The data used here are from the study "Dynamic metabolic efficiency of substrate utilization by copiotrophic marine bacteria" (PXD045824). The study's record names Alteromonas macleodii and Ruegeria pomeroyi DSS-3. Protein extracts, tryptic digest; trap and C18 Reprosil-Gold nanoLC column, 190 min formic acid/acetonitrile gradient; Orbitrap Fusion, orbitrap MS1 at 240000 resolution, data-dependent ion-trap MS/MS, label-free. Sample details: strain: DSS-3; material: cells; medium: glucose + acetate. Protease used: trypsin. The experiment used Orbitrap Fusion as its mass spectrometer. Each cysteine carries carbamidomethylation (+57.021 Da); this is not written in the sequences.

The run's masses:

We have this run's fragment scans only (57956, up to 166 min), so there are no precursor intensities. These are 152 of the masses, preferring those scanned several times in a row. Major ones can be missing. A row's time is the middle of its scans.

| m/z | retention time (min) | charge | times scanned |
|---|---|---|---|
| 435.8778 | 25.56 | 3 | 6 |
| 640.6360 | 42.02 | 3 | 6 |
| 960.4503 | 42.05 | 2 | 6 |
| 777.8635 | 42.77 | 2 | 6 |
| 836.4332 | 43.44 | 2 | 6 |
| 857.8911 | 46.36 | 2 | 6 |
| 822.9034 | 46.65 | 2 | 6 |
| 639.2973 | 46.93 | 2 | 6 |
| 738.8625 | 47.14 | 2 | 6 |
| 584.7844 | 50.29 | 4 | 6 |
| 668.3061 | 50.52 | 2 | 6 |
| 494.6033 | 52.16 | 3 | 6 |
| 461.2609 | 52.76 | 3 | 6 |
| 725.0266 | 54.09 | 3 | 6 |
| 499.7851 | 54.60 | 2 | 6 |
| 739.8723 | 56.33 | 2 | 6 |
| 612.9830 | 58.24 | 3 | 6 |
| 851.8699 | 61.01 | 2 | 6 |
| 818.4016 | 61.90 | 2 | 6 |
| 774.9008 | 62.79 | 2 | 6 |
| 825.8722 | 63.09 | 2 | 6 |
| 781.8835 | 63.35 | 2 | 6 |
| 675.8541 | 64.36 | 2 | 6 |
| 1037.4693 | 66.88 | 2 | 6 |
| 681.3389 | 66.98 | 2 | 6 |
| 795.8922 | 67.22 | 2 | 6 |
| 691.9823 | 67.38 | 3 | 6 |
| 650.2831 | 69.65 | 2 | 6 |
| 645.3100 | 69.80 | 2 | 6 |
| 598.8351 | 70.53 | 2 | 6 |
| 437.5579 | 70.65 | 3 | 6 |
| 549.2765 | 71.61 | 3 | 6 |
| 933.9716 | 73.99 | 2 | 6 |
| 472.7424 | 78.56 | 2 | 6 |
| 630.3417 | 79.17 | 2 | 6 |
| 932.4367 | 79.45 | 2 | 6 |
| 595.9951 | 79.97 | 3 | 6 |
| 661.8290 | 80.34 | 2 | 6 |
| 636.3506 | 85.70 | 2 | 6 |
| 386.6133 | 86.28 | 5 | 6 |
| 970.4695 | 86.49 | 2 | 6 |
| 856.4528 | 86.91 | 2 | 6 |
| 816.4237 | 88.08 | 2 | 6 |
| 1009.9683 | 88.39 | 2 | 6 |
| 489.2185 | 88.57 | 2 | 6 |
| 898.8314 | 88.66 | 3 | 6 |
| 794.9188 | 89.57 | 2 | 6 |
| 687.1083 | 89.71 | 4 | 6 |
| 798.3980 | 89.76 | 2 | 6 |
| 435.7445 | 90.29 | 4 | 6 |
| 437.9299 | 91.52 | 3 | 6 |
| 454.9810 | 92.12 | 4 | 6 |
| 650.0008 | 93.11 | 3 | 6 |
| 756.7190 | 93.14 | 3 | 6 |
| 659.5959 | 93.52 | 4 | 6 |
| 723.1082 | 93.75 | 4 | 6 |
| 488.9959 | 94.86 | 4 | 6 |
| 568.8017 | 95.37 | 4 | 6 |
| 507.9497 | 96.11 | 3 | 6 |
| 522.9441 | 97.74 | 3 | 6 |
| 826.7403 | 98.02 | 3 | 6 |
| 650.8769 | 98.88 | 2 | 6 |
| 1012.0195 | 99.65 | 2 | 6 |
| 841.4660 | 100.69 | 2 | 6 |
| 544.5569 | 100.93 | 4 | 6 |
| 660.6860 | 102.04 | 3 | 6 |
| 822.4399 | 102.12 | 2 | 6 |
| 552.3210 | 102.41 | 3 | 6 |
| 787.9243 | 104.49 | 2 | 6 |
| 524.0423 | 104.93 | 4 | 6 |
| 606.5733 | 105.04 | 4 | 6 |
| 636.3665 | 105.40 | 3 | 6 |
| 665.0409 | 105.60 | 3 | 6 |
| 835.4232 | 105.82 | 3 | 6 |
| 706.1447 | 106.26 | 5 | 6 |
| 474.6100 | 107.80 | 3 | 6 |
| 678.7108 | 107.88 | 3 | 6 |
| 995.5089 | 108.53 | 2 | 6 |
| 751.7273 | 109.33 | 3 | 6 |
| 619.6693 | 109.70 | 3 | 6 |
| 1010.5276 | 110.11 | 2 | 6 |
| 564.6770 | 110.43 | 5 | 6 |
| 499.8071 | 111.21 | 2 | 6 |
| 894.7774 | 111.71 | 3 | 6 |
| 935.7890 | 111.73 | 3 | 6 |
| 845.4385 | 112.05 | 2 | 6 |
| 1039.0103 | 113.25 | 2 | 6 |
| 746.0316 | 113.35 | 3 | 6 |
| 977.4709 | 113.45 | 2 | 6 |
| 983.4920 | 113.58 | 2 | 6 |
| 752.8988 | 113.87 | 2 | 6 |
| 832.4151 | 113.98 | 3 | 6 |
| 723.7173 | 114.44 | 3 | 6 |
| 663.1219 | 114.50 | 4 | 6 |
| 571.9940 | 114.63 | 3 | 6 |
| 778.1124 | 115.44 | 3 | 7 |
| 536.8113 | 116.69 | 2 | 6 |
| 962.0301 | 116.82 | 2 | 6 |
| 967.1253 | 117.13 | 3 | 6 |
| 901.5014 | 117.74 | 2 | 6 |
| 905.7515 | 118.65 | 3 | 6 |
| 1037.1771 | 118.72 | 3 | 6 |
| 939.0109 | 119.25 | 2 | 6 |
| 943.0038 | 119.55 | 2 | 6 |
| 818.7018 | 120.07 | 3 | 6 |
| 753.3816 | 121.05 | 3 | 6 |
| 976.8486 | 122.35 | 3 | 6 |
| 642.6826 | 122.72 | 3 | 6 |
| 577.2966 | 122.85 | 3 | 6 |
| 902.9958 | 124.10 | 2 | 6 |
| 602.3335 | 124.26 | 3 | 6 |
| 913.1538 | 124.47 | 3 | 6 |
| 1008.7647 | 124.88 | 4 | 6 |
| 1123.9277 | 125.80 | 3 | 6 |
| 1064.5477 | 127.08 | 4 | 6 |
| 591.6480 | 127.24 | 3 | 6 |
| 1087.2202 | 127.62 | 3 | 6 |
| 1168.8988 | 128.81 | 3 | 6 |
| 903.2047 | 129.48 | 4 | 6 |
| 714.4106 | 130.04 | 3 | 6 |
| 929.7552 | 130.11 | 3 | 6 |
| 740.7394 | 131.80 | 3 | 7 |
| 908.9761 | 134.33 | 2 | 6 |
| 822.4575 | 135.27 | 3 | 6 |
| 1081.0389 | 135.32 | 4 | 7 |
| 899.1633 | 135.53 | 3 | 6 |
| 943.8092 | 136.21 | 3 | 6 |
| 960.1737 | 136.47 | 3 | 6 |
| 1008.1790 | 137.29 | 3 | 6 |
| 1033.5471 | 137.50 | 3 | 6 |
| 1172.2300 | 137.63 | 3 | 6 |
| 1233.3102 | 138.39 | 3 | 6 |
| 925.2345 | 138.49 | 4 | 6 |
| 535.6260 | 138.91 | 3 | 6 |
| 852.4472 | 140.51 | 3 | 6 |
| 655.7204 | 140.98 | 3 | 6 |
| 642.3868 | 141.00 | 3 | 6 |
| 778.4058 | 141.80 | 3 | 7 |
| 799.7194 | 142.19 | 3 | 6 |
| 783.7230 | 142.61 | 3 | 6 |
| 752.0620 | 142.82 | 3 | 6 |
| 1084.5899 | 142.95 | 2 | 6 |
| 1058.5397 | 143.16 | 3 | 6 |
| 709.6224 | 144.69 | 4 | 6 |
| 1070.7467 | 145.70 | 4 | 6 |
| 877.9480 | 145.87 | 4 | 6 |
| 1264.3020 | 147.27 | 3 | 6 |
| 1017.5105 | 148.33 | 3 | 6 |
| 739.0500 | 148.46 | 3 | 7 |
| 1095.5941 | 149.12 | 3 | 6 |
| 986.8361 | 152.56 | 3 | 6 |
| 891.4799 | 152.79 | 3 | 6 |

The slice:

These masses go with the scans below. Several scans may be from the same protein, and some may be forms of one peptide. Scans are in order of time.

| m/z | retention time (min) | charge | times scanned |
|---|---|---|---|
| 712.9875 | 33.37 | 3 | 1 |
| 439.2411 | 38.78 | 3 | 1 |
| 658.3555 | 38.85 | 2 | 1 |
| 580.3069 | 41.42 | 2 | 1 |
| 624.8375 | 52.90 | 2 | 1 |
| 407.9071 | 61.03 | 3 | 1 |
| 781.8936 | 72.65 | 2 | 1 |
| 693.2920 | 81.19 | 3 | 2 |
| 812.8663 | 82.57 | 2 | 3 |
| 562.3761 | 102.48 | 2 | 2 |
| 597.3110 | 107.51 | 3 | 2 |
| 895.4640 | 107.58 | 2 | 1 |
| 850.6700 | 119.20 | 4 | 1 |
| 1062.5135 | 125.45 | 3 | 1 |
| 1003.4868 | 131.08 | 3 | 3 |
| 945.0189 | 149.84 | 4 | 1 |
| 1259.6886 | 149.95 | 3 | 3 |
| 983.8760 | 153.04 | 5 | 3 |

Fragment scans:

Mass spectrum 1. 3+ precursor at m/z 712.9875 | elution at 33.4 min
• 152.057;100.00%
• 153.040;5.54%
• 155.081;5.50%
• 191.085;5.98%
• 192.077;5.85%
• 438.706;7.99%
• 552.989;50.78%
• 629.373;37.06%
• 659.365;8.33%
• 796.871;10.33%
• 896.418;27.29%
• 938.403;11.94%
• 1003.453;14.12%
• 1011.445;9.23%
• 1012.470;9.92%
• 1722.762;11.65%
Matched peaks: y(8) = 938.403, y(18)++ = 1003.453, b(18)++ = 1011.445, a(2) = 191.085
Putative peptide: MSQAQSTRPPDHRENGDNP
Estimated confidence: 0.60
Close rivals: anything else (0.40)
Protein: Transcriptional regulator, LysR family (SPO1092, Q5LUG2), if the peptide is right

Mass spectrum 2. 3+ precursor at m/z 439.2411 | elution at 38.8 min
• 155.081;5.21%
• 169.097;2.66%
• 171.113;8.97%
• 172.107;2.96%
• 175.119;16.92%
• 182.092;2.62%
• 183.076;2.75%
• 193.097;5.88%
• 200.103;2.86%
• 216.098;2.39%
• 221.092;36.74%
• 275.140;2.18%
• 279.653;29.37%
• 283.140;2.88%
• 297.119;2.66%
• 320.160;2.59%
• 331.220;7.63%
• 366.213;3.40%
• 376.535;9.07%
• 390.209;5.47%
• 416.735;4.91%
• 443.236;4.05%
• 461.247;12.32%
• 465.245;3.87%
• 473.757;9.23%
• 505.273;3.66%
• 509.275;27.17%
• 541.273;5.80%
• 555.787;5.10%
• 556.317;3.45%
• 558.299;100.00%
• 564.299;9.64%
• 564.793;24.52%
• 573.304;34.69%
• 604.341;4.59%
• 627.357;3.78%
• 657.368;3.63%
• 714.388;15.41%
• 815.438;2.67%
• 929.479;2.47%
Matched peaks: y(1) +R = 175.119, y(2) +R = 331.220, y(6)++ = 366.213, y(7)++ +T = 416.735, y(8)++ +N = 473.757, y(9)++ +A = 509.275, y(10)++ +Q = 573.304, b(2) +AV = 171.113, y(3)-NH3 = 443.236, y(4)-NH3 = 556.317, y(5)-NH3 = 627.357, y(6)-NH3 = 714.388, y(7)-NH3 = 815.438, y(8)-NH3 = 929.479, y(8)-NH3++ = 465.245, y(10)-H2O++ = 564.299, y(10)-NH3++ = 564.793, int. QA-CO = 172.107, int. QA = 200.103, int. NT = 216.098
Putative peptide: AVQANTSAIERR
Estimated confidence: 0.99
Protein: Deoxyribose-phosphate aldolase (deoC, Q5LN45)
Probably co-isolated: YGVPANTR, charge 2, m/z 439.23; its peaks: b(2) = 221.092, b(3) = 320.160, y(3) = 390.209, y(4) = 461.247, y(5) = 558.299, y(6) = 657.368

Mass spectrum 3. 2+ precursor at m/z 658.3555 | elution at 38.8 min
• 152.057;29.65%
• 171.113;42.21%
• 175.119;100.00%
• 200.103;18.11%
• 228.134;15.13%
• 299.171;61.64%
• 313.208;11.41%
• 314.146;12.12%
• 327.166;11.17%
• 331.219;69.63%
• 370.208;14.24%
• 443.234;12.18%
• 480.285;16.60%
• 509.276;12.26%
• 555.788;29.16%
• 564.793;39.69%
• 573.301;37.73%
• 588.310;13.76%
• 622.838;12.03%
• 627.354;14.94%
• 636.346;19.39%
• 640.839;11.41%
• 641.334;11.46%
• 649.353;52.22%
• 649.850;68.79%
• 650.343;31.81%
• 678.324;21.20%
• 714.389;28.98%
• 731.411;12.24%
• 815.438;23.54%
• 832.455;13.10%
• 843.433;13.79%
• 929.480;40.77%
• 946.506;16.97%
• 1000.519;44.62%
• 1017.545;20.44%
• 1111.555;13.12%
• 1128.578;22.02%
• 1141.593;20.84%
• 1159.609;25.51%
The same neutral mass as scan 2, at another charge and at about the same time. The peaks in common include that scan's b(2), y(1), y(2), y(9)++ and y(10)++.
Matched peaks: y(1) +R = 175.119, y(2) +R = 331.219, y(6) = 731.411, y(7) +T = 832.455, y(8) +N = 946.506, y(9) +A = 1017.545, y(9)++ = 509.276, y(10)++ +Q = 573.301, y(11)++ +V = 622.838, b(2) +AV = 171.113, b(3) +Q = 299.171, b(4) +A = 370.208, b(11) = 1141.593, y(2)-H2O = 313.208, y(3)-NH3 = 443.234, y(5)-NH3 = 627.354, y(6)-NH3 = 714.389, y(7)-NH3 = 815.438, y(8)-NH3 = 929.480, y(9)-NH3 = 1000.519, y(10)-NH3 = 1128.578, y(10)-NH3++ = 564.793, precursor-H2O++ = 649.353, int. QA = 200.103, int. VQ = 228.134, int. QAN = 314.146, precursor-H2O++ 13C = 649.850
Putative peptide: AVQANTSAIERR
Estimated confidence: 0.99
Protein: Deoxyribose-phosphate aldolase (deoC, Q5LN45)

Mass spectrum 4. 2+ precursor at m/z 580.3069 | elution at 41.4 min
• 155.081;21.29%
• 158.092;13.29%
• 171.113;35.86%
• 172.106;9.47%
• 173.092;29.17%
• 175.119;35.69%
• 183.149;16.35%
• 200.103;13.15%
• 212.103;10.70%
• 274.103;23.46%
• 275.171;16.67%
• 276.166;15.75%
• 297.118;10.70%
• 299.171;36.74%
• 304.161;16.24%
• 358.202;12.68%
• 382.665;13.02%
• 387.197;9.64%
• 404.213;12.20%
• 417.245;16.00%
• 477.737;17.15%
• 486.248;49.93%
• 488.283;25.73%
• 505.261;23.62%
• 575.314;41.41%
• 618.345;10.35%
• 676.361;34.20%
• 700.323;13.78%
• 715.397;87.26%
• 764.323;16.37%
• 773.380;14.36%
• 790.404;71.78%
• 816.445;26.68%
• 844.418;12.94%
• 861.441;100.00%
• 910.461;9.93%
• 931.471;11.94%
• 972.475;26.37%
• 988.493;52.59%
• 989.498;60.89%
Compared with scan 3, this peptide measures about 156.10 Da lighter. Shared peaks include that scan's b(2), b(3) and y(1). Shifted by that mass: scan 3's y(6) to 575.314 (y(5) here), y(7) to 676.361 (y(6) here), y(8) to 790.404 (y(7) here), y(9) to 861.441 (y(8) here).
Matched peaks: y(1) +R = 175.119, y(2) +E = 304.161, y(3) +I = 417.245, y(4) +A = 488.283, y(5) +S = 575.314, y(6) +T = 676.361, y(7) +N = 790.404, y(8) +A = 861.441, y(9) +Q = 989.498, b(2) +AV = 171.113, b(3) +Q = 299.171, y(1)-NH3 = 158.092, y(7)-NH3 = 773.380, y(8)-NH3 = 844.418, y(9)-NH3 = 972.475, y(9)-H2O++ = 486.248, int. QA-CO = 172.106, int. QA = 200.103
Putative peptide: AVQANTSAIER
Estimated confidence: 0.99
Protein: Deoxyribose-phosphate aldolase (deoC, Q5LN45)
Probably co-isolated: ATGDTPLTEGAK, charge 2, m/z 580.79; its peaks: b(2) = 173.092, y(3) = 275.171, y(4) = 404.213, y(5) = 505.261, y(6) = 618.345, y(7) = 715.397, y(8) = 816.445, y(9) = 931.471, y(10) = 988.493

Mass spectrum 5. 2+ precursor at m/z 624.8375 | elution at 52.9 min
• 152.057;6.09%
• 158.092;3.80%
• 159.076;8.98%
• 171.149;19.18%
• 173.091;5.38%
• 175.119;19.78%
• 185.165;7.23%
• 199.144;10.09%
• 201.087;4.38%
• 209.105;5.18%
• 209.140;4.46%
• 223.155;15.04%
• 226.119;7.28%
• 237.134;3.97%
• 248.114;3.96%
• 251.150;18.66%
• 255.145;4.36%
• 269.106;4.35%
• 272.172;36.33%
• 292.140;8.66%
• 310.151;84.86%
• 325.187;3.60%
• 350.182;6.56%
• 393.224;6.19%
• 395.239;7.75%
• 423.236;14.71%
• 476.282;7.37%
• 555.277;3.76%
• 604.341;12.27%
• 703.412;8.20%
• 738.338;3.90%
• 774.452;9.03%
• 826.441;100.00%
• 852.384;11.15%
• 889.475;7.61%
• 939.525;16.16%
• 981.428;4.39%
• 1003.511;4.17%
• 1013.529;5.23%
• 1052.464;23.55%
Matched peaks: y(1) +R = 175.119, y(2) +P = 272.172, y(7) = 826.441, y(8) +L = 939.525, b(2) +TA = 173.091, b(3) +H = 310.151, b(4) +L = 423.236, y(1)-NH3 = 158.092, y(2)-NH3 = 255.145, b(3)-H2O = 292.140, a(4) = 395.239, int. AH = 209.105, int. HL-CO = 223.155, int. PQ = 226.119, int. HL = 251.150, int. PQV = 325.187, int. PQVTE = 555.277
Putative peptide: TAHLPQVTEPR
Estimated confidence: 0.99
Protein: Deoxyribose-phosphate aldolase (deoC, Q5LN45)
Probably co-isolated: VVAENTEDFAR, charge 2, m/z 625.80; its peaks: b(2) = 199.144, y(3) = 393.224, y(6) = 738.338, y(7) = 852.384, y(8) = 981.428, y(9) = 1052.464

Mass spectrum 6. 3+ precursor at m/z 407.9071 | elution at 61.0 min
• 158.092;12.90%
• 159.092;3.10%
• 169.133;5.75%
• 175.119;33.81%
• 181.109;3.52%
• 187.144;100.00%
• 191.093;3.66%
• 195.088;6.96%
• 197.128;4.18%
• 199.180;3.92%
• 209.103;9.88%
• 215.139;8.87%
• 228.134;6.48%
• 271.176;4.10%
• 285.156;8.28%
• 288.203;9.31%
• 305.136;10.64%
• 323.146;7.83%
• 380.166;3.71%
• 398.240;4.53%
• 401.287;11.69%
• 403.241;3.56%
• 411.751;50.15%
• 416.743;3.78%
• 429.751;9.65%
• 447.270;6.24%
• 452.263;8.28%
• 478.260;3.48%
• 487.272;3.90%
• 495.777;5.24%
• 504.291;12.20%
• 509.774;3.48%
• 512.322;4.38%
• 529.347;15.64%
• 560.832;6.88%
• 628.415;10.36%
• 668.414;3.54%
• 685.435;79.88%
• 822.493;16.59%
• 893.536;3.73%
Matched peaks: y(1) +R = 175.119, y(2) +I = 288.203, y(3) +L = 401.287, y(4) +Q = 529.347, y(5) +V = 628.415, y(6) +G = 685.435, y(7) +H = 822.493, y(7)++ = 411.751, y(8) +A = 893.536, y(8)++ = 447.270, y(9)++ +N = 504.291, y(10)++ +L = 560.832, b(2) +TL = 215.139, y(1)-NH3 = 158.092, y(2)-NH3 = 271.176, y(4)-NH3 = 512.322, y(6)-NH3 = 668.414, y(7)-NH3++ = 403.241, y(9)-NH3++ = 495.777, b(2)-H2O = 197.128, a(2) = 187.144, int. AH-CO = 181.109, int. HG = 195.088, int. AH = 209.103, int. LN = 228.134, int. GVQ = 285.156, int. NAH = 323.146, int. NAHG = 380.166, int. GVQL = 398.240
Putative peptide: TLNAHGVQLIR
Estimated confidence: 0.99
Protein: Transcriptional regulator, LacI family (SPOA0252, Q5LKX7)

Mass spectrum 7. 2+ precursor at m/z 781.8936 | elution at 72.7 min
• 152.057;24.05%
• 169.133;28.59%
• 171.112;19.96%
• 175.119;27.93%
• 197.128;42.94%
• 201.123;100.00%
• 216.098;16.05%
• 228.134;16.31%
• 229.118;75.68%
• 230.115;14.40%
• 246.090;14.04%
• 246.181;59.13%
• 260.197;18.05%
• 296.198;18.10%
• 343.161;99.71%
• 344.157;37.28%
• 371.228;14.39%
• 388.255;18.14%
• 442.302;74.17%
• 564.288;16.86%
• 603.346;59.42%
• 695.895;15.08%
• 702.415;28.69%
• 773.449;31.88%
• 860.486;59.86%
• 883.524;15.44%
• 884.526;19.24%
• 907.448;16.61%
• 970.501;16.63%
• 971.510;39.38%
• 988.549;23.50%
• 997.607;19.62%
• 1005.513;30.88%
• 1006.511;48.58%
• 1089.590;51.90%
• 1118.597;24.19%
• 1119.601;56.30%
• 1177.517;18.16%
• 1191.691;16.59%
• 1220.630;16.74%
Matched peaks: y(2) +IK = 260.197, y(3) +Q = 388.255, y(5) +SQ = 603.346, y(6) +V = 702.415, y(7) +A = 773.449, y(8) +S = 860.486, y(9) +Q = 988.549, y(10) +T = 1089.590, y(11) +M = 1220.630, b(2) +DL = 229.118, b(3) +N = 343.161, y(3)-NH3 = 371.228, y(9)-NH3 = 971.510, a(2) = 201.123, int. QS = 216.098, int. LN = 228.134, int. TQ = 230.115, int. NM = 246.090, int. SQQ = 344.157
Putative peptide: DLNMTQSAVSQQIK
Estimated confidence: 0.99
Protein: Transcriptional regulator, LysR family (SPO3748, Q5LM16)
Probably co-isolated: AVAQGHLDGGVLPVVK, charge 2, m/z 780.45; its peaks: b(2) = 171.112, y(2) = 246.181, y(4) = 442.302, b(6) = 564.288, y(9) = 883.524, b(11) = 1005.513, b(12) = 1118.597

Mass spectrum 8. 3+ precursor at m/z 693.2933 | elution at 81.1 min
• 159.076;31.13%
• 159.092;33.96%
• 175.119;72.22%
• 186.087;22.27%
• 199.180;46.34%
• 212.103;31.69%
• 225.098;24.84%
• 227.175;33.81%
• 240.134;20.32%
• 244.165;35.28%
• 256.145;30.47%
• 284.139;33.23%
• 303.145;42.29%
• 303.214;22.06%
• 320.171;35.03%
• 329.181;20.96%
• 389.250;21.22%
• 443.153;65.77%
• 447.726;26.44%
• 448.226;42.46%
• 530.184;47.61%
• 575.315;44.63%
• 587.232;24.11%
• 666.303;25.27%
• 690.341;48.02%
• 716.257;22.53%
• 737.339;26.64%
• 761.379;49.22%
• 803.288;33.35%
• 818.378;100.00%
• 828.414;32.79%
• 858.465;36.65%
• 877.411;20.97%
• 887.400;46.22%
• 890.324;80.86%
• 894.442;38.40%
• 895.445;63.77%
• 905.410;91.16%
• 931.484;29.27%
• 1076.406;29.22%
Matched peaks: y(4) = 443.153, y(5) +S = 530.184, y(6) +W = 716.257, y(7) +S = 803.288, y(8) +S = 890.324, y(9) +W = 1076.406, y(10)++ +P = 587.232, b(2) +YR = 320.171, b(7) = 818.378, b(8) +S = 905.410, b(2)-NH3 = 303.145, b(8)-H2O = 887.400, a(8) = 877.411, int. SA = 159.076, int. SH = 225.098, int. PW-CO = 256.145, int. PW = 284.139, imm W = 159.092
Putative peptide: YRPQSADSPWSSWSHGDD
Estimated confidence: 0.99
Protein: Precorrin-4 C11-methyltransferase (cobM, Q5LPH7)

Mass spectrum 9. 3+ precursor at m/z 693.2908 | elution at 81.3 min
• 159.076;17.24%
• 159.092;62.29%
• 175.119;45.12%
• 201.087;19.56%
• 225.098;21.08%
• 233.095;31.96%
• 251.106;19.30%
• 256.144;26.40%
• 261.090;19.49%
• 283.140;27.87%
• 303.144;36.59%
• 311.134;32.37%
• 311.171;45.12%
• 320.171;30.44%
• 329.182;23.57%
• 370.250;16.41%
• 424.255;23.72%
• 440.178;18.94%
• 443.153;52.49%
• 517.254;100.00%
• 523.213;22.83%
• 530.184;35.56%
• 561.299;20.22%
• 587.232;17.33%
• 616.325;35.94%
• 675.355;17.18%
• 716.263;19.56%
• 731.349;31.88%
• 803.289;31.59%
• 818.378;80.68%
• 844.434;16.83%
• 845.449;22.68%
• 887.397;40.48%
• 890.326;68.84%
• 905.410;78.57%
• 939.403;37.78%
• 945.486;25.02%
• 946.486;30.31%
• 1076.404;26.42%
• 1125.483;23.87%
The same precursor as scan 8 and at about the same time. Recurring here: scan 8's b(8), y(4), y(5), y(6), y(7), y(8), y(9) and y(10)++.
Matched peaks: y(4) = 443.153, y(5) +S = 530.184, y(6) +W = 716.263, y(7) +S = 803.289, y(8) +S = 890.326, y(9) +W = 1076.404, y(10)++ +P = 587.232, b(2) +YR = 320.171, b(7) = 818.378, b(8) +S = 905.410, b(2)-NH3 = 303.144, b(8)-H2O = 887.397, int. SA = 159.076, int. SH = 225.098, imm W = 159.092
Putative peptide: YRPQSADSPWSSWSHGDD
Estimated confidence: 0.99
Protein: Precorrin-4 C11-methyltransferase (cobM, Q5LPH7)

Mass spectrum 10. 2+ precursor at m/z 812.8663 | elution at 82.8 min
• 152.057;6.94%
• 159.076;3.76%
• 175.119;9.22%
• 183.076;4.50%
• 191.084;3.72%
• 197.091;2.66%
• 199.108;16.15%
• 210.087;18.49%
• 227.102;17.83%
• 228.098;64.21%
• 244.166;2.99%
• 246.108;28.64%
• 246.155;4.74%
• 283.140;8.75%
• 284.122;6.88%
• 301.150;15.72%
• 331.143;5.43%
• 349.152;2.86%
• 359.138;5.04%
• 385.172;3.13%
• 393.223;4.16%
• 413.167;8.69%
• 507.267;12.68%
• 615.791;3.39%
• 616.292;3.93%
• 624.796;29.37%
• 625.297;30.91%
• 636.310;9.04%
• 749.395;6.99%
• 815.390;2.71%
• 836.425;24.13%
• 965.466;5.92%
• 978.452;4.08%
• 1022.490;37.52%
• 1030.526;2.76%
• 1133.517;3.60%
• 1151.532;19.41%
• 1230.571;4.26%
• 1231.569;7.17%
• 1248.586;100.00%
Matched peaks: y(1) +R = 175.119, y(2) +A = 246.155, y(3) +F = 393.223, y(4) +N = 507.267, y(5) +E = 636.310, y(6) +L = 749.395, y(7) +S = 836.425, y(8) +E = 965.466, y(9) +G = 1022.490, y(10) +E = 1151.532, y(11) +P = 1248.586, y(11)++ = 624.796, b(2) +AS = 159.076, b(3) +S = 246.108, y(10)-H2O = 1133.517, y(11)-H2O = 1230.571, y(11)-NH3 = 1231.569, y(11)-H2O++ = 615.791, b(3)-H2O = 228.098, b(4)-H2O = 359.138, int. PE-CO = 199.108, int. PE = 227.102, int. PEG = 284.122, int. PEGE = 413.167, y(11)-H2O++ 13C = 616.292, y(11)++ 13C = 625.297
Putative peptide: ASSMPEGESLENFAR
Estimated confidence: 0.99
Protein: Precorrin-4 C11-methyltransferase (cobM, Q5LPH7)

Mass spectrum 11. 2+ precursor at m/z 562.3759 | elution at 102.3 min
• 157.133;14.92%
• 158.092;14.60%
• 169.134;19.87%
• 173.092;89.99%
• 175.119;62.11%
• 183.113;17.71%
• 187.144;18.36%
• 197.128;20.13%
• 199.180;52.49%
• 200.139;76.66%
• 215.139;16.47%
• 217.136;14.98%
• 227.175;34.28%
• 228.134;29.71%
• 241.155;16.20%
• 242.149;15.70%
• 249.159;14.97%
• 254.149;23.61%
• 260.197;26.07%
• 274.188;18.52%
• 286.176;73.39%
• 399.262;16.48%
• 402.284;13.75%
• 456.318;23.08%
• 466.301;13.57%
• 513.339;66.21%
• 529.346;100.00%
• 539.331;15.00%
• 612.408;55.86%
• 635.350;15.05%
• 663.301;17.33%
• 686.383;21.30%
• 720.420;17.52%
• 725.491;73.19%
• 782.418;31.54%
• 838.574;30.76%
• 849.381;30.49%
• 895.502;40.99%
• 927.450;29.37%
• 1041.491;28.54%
Matched peaks: y(2) +LK = 260.197, y(4) +PV = 456.318, y(5) +G = 513.339, y(6) +V = 612.408, y(7) +L = 725.491, y(8) +I = 838.574, b(2) +TA = 173.092, b(3) +L = 286.176, b(4) +I = 399.262, int. VGP = 254.149
Putative peptide: TALILVGPVLK
Estimated confidence: 0.99
Protein: Precorrin-4 C11-methyltransferase (cobM, Q5LPH7)

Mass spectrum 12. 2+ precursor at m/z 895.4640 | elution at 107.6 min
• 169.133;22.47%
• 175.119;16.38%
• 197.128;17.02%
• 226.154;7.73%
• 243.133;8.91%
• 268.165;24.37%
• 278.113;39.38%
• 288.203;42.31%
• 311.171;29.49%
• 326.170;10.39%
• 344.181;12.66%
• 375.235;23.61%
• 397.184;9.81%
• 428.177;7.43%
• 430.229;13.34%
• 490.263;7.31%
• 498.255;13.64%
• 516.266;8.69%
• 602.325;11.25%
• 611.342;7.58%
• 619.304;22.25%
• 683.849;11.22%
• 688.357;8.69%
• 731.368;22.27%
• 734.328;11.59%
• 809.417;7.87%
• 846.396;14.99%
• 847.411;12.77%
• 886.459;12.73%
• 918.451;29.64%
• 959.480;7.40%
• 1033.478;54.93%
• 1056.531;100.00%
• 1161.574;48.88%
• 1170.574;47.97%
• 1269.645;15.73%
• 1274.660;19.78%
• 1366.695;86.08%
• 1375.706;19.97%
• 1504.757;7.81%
Matched peaks: y(1) +R = 175.119, y(3) +IS = 375.235, y(4) +D = 490.263, y(5) +E = 619.304, y(6) +D = 734.328, y(7) +L = 847.411, y(8) +A = 918.451, y(9) +D = 1033.478, y(10) +K = 1161.574, y(11) +L = 1274.660, y(12) +T = 1375.706, y(12)++ = 688.357, y(13) +E = 1504.757, y(14)++ +L = 809.417, b(5) = 516.266, b(3)-H2O = 268.165, b(5)-H2O = 498.255, b(6)-H2O = 611.342, precursor-H2O++ = 886.459, int. TLE-H2O = 326.170, int. TLE = 344.181
Putative peptide: ATLETLKDALDEDISR
Estimated confidence: 0.99
Protein: Precorrin-4 C11-methyltransferase (cobM, Q5LPH7)
Probably co-isolated: GGYFPVNPIDEAQDLR, charge 2, m/z 895.94; its peaks: b(3) = 278.113, y(2) = 288.203, y(5) = 602.325, y(6) = 731.368, y(7) = 846.396, y(8) = 959.480, y(9) = 1056.531, y(10) = 1170.574, y(11) = 1269.645, y(12) = 1366.695

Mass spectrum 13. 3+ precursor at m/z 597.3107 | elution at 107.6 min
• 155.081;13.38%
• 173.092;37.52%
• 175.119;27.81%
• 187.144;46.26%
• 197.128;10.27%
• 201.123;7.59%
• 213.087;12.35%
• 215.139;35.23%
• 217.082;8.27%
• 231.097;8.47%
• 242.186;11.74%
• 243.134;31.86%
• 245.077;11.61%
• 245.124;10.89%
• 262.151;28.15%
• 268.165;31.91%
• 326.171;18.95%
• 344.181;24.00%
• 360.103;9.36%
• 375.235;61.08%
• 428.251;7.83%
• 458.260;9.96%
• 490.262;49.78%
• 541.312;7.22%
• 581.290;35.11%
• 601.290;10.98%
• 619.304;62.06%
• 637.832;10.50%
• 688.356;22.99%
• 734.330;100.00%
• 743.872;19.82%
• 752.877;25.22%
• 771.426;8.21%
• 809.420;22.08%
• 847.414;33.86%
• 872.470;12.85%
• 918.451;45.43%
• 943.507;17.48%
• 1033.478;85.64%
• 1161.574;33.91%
The same neutral mass as scan 12, in a different charge state and at about the same time. Shared peaks include that scan's y(5), y(6), y(7), y(8), y(9), y(10), y(12)++ and y(14)++.
Matched peaks: y(1) +R = 175.119, y(2) +S = 262.151, y(3) +I = 375.235, y(4) +D = 490.262, y(5) +E = 619.304, y(6) +D = 734.330, y(7) +L = 847.414, y(8) +A = 918.451, y(9) +D = 1033.478, y(10) +K = 1161.574, y(10)++ = 581.290, y(11)++ +L = 637.832, y(12)++ +T = 688.356, y(13)++ +E = 752.877, y(14)++ +L = 809.420, b(2) +AT = 173.092, b(8) = 872.470, b(9) +A = 943.507, y(2)-NH3 = 245.124, y(5)-H2O = 601.290, y(13)-H2O++ = 743.872, b(2)-H2O = 155.081, b(3)-H2O = 268.165, int. TL-CO = 187.144, int. TL-H2O = 197.128, int. IS = 201.123, int. ET-H2O = 213.087, int. TL = 215.139, int. DE-CO = 217.082, int. ET = 231.097, int. LK = 242.186, int. LE = 243.134, int. DE = 245.077, int. TLE-H2O = 326.171, int. TLE = 344.181, int. DED = 360.103, int. LKDA = 428.251, int. TLKD = 458.260
Putative peptide: ATLETLKDALDEDISR
Estimated confidence: 0.99
Protein: Precorrin-4 C11-methyltransferase (cobM, Q5LPH7)

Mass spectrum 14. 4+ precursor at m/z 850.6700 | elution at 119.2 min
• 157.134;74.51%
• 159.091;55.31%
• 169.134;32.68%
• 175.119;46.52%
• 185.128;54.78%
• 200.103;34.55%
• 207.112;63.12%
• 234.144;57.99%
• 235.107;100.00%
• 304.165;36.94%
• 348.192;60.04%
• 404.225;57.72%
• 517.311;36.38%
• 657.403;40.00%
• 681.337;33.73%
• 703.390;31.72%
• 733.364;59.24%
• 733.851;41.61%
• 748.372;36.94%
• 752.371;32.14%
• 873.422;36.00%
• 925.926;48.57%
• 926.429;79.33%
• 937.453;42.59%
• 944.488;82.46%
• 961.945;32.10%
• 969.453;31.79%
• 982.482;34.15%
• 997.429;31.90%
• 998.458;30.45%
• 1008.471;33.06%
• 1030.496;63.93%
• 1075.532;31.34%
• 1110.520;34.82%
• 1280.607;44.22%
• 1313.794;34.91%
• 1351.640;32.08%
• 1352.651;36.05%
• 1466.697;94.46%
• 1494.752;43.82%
Matched peaks: y(9) = 998.458, y(13) = 1466.697, y(13)++ = 733.851, b(8) = 873.422, y(12)-H2O = 1351.640, b(7)-H2O++ = 348.192, y(12)-H2O 13C = 1352.651
Putative peptide: GRDIIASCPVCLYAGSLVPEEILSHCPEGAK isolated at M+1
Estimated confidence: 0.60
Close rivals: anything else (0.40)
Protein: Precorrin-4 C11-methyltransferase (cobM, Q5LPH7), if the peptide is right

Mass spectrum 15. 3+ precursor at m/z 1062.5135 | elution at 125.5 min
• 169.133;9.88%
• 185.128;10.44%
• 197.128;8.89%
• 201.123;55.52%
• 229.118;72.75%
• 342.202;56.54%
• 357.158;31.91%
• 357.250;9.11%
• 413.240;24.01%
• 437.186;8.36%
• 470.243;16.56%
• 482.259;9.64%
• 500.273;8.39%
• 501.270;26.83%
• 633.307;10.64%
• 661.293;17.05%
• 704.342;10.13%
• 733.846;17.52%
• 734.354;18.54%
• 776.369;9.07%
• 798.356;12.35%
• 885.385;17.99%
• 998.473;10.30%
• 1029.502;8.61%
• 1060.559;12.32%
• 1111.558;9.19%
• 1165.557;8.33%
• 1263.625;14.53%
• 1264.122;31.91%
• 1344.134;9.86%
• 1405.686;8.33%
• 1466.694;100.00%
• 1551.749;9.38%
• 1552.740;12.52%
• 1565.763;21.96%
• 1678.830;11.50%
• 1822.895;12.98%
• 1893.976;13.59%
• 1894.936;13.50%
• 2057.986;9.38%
Matched peaks: y(5) = 501.270, y(6) +C = 661.293, y(7) +H = 798.356, y(8) +S = 885.385, y(9) +L = 998.473, y(10) +I = 1111.558, y(13) +PEE = 1466.694, y(13)++ = 733.846, y(14) +V = 1565.763, y(15) +L = 1678.830, y(17) +GS = 1822.895, y(21)++ = 1165.557, y(23)++ +PV = 1263.625, b(2) +DI = 229.118, b(3) +I = 342.202, b(4) +A = 413.240, b(5) +S = 500.273, b(5)-H2O = 482.259, a(2) = 201.123, int. PV-CO = 169.133, int. IA = 185.128, int. PV = 197.128, int. CPV = 357.158, int. CLY = 437.186, int. PVCL = 470.243, int. PVCLY = 633.307, int. PVCLYA = 704.342, y(13)++ 13C = 734.354, y(23)++ 13C = 1264.122
Putative peptide: DIIASCPVCLYAGSLVPEEILSHCPEGAK
Estimated confidence: 0.99
Protein: Precorrin-4 C11-methyltransferase (cobM, Q5LPH7)

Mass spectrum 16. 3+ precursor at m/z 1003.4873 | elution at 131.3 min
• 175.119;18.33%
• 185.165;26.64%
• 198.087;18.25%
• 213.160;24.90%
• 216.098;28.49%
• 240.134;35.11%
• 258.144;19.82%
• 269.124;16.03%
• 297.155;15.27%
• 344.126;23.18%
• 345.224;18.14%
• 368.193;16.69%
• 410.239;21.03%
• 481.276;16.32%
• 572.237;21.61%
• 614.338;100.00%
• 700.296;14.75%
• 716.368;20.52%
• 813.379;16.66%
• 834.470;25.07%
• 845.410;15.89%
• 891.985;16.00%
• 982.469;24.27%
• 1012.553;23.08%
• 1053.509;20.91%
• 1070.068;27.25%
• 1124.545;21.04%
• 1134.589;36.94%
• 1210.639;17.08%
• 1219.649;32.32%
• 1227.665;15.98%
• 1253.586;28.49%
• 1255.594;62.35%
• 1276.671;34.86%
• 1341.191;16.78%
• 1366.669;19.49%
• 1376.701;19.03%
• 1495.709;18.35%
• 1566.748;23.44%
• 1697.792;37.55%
Matched peaks: y(1) +R = 175.119, y(3) +VA = 345.224, y(7) = 716.368, y(8) +E = 845.410, y(9) +H = 982.469, y(10) +A = 1053.509, y(11) +A = 1124.545, y(12) +E = 1253.586, y(13) +I = 1366.669, y(14) +E = 1495.709, y(15) +A = 1566.748, y(16) +M = 1697.792, y(23)++ = 1255.594, b(2) +IV = 213.160, b(4)-H2O = 410.239, b(5)-H2O = 481.276, a(2) = 185.165, int. NT-H2O = 198.087, int. NT = 216.098, int. PMD = 344.126, int. PMDLD = 572.237, int. PMDLDQ = 700.296
Putative peptide: IVNTAPMDLDQIMAEIEAAHEAGQDVAR
Estimated confidence: 0.99
Protein: Precorrin-4 C11-methyltransferase (cobM, Q5LPH7)

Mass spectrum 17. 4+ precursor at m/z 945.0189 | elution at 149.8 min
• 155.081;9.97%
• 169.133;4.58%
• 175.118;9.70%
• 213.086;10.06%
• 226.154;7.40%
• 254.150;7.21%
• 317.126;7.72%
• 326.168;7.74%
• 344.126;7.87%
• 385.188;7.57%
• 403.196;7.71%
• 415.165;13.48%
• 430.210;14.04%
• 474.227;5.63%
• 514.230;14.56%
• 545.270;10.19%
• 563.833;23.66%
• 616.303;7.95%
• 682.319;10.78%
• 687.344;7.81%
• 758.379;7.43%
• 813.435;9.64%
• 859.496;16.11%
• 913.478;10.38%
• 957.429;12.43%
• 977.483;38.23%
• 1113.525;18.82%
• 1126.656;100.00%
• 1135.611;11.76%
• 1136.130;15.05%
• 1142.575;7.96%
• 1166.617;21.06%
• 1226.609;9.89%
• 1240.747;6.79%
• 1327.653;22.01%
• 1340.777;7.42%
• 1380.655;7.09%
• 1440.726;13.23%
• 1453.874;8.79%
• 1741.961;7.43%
Matched peaks: y(1) +R = 175.118, y(8) = 859.496, y(11) +PGL = 1126.656, y(11)++ = 563.833, y(13) +TL = 1340.777, y(14) +L = 1453.874, b(3) +QMG = 317.126, b(4) +I = 430.210, b(9) = 913.478, b(12) +PGV = 1166.617, int. PG = 155.081, int. PGV = 254.150, int. PSFA = 403.196, int. PSFAAA = 545.270
Putative peptide: QMGIPVSVTPGVPSFAAAAAALGTELTLPGLGQSVVLTR
Estimated confidence: 0.60
Close rivals: anything else (0.40)
Protein: Precorrin-4 C11-methyltransferase (cobM, Q5LPH7), if the peptide is right

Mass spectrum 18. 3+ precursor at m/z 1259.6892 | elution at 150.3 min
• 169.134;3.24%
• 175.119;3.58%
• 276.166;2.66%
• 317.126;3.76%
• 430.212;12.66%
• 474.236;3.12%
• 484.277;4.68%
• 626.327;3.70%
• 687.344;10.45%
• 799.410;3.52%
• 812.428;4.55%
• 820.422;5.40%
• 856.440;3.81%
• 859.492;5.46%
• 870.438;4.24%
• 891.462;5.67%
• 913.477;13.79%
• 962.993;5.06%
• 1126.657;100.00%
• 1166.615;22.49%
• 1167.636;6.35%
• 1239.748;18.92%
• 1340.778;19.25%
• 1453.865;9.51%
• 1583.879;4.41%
Matched peaks: y(1) +R = 175.119, y(2) +T = 276.166, y(8) = 859.492, y(11) +PGL = 1126.657, y(12) +L = 1239.748, y(13) +T = 1340.778, y(14) +L = 1453.865, b(3) +QMG = 317.126, b(4) +I = 430.212, b(6) +PV = 626.327, b(8) +SV = 812.428, b(9) +T = 913.477, b(12) +PGV = 1166.615, int. PVSVT = 484.277
Putative peptide: QMGIPVSVTPGVPSFAAAAAALGTELTLPGLGQSVVLTR
Estimated confidence: 0.90
Protein: Precorrin-4 C11-methyltransferase (cobM, Q5LPH7)

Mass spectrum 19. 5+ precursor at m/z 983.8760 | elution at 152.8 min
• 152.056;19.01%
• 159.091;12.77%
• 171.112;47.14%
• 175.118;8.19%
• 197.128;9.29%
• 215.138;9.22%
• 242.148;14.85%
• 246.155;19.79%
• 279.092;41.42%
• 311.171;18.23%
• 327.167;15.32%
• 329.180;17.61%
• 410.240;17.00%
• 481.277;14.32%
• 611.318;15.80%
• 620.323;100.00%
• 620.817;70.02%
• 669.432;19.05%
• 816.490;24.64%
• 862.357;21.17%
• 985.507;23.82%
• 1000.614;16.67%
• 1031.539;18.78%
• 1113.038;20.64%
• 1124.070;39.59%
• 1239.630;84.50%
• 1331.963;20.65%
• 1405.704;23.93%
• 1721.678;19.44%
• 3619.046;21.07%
Matched peaks: none made
Putative peptide: unidentified

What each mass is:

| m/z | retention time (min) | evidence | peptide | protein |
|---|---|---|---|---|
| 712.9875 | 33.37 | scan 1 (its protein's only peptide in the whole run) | MSQAQSTRPPDHRENGDNP (uncertain) | Transcriptional regulator, LysR family (Q5LUG2), if the peptide is right (rests on one peptide) |
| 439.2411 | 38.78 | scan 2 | AVQANTSAIERR | deoC |
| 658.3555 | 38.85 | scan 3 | AVQANTSAIERR | deoC |
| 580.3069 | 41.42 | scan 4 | AVQANTSAIER | deoC |
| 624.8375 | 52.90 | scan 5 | TAHLPQVTEPR | deoC |
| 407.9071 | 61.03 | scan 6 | TLNAHGVQLIR | Transcriptional regulator, LacI family (Q5LKX7) |
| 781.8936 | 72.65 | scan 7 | DLNMTQSAVSQQIK | Transcriptional regulator, LysR family (Q5LM16) |
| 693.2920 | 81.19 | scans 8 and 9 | YRPQSADSPWSSWSHGDD | cobM |
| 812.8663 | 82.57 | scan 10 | ASSMPEGESLENFAR | cobM |
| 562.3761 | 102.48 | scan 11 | TALILVGPVLK | cobM |
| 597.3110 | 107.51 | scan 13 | ATLETLKDALDEDISR | cobM |
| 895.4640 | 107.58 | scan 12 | ATLETLKDALDEDISR | cobM |
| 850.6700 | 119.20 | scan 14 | GRDIIASCPVCLYAGSLVPEEILSHCPEGAK isolated at M+1 (uncertain) | cobM, if the peptide is right |
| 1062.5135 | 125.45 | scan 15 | DIIASCPVCLYAGSLVPEEILSHCPEGAK | cobM |
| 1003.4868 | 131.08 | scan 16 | IVNTAPMDLDQIMAEIEAAHEAGQDVAR | cobM |
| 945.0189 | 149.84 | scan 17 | QMGIPVSVTPGVPSFAAAAAALGTELTLPGLGQSVVLTR (uncertain) | cobM, if the peptide is right |
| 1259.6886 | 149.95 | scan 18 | QMGIPVSVTPGVPSFAAAAAALGTELTLPGLGQSVVLTR | cobM |
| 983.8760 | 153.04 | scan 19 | unlabelled | - |

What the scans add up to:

- Scans 2, 3, 4 and 5: 3 peptides of Deoxyribose-phosphate aldolase (deoC, Q5LN45). These scans cover residues 9-19 and 32-43 of its 329 residues.
- Scans 8, 9, 10, 11, 12, 13, 15, 16 and 18: 7 peptides of Precorrin-4 C11-methyltransferase (cobM, Q5LPH7). These scans cover residues 22-78, 99-137, 142-156, 203-229 and 247-264 of its 264 residues. Scans 14 and 17 may belong here too.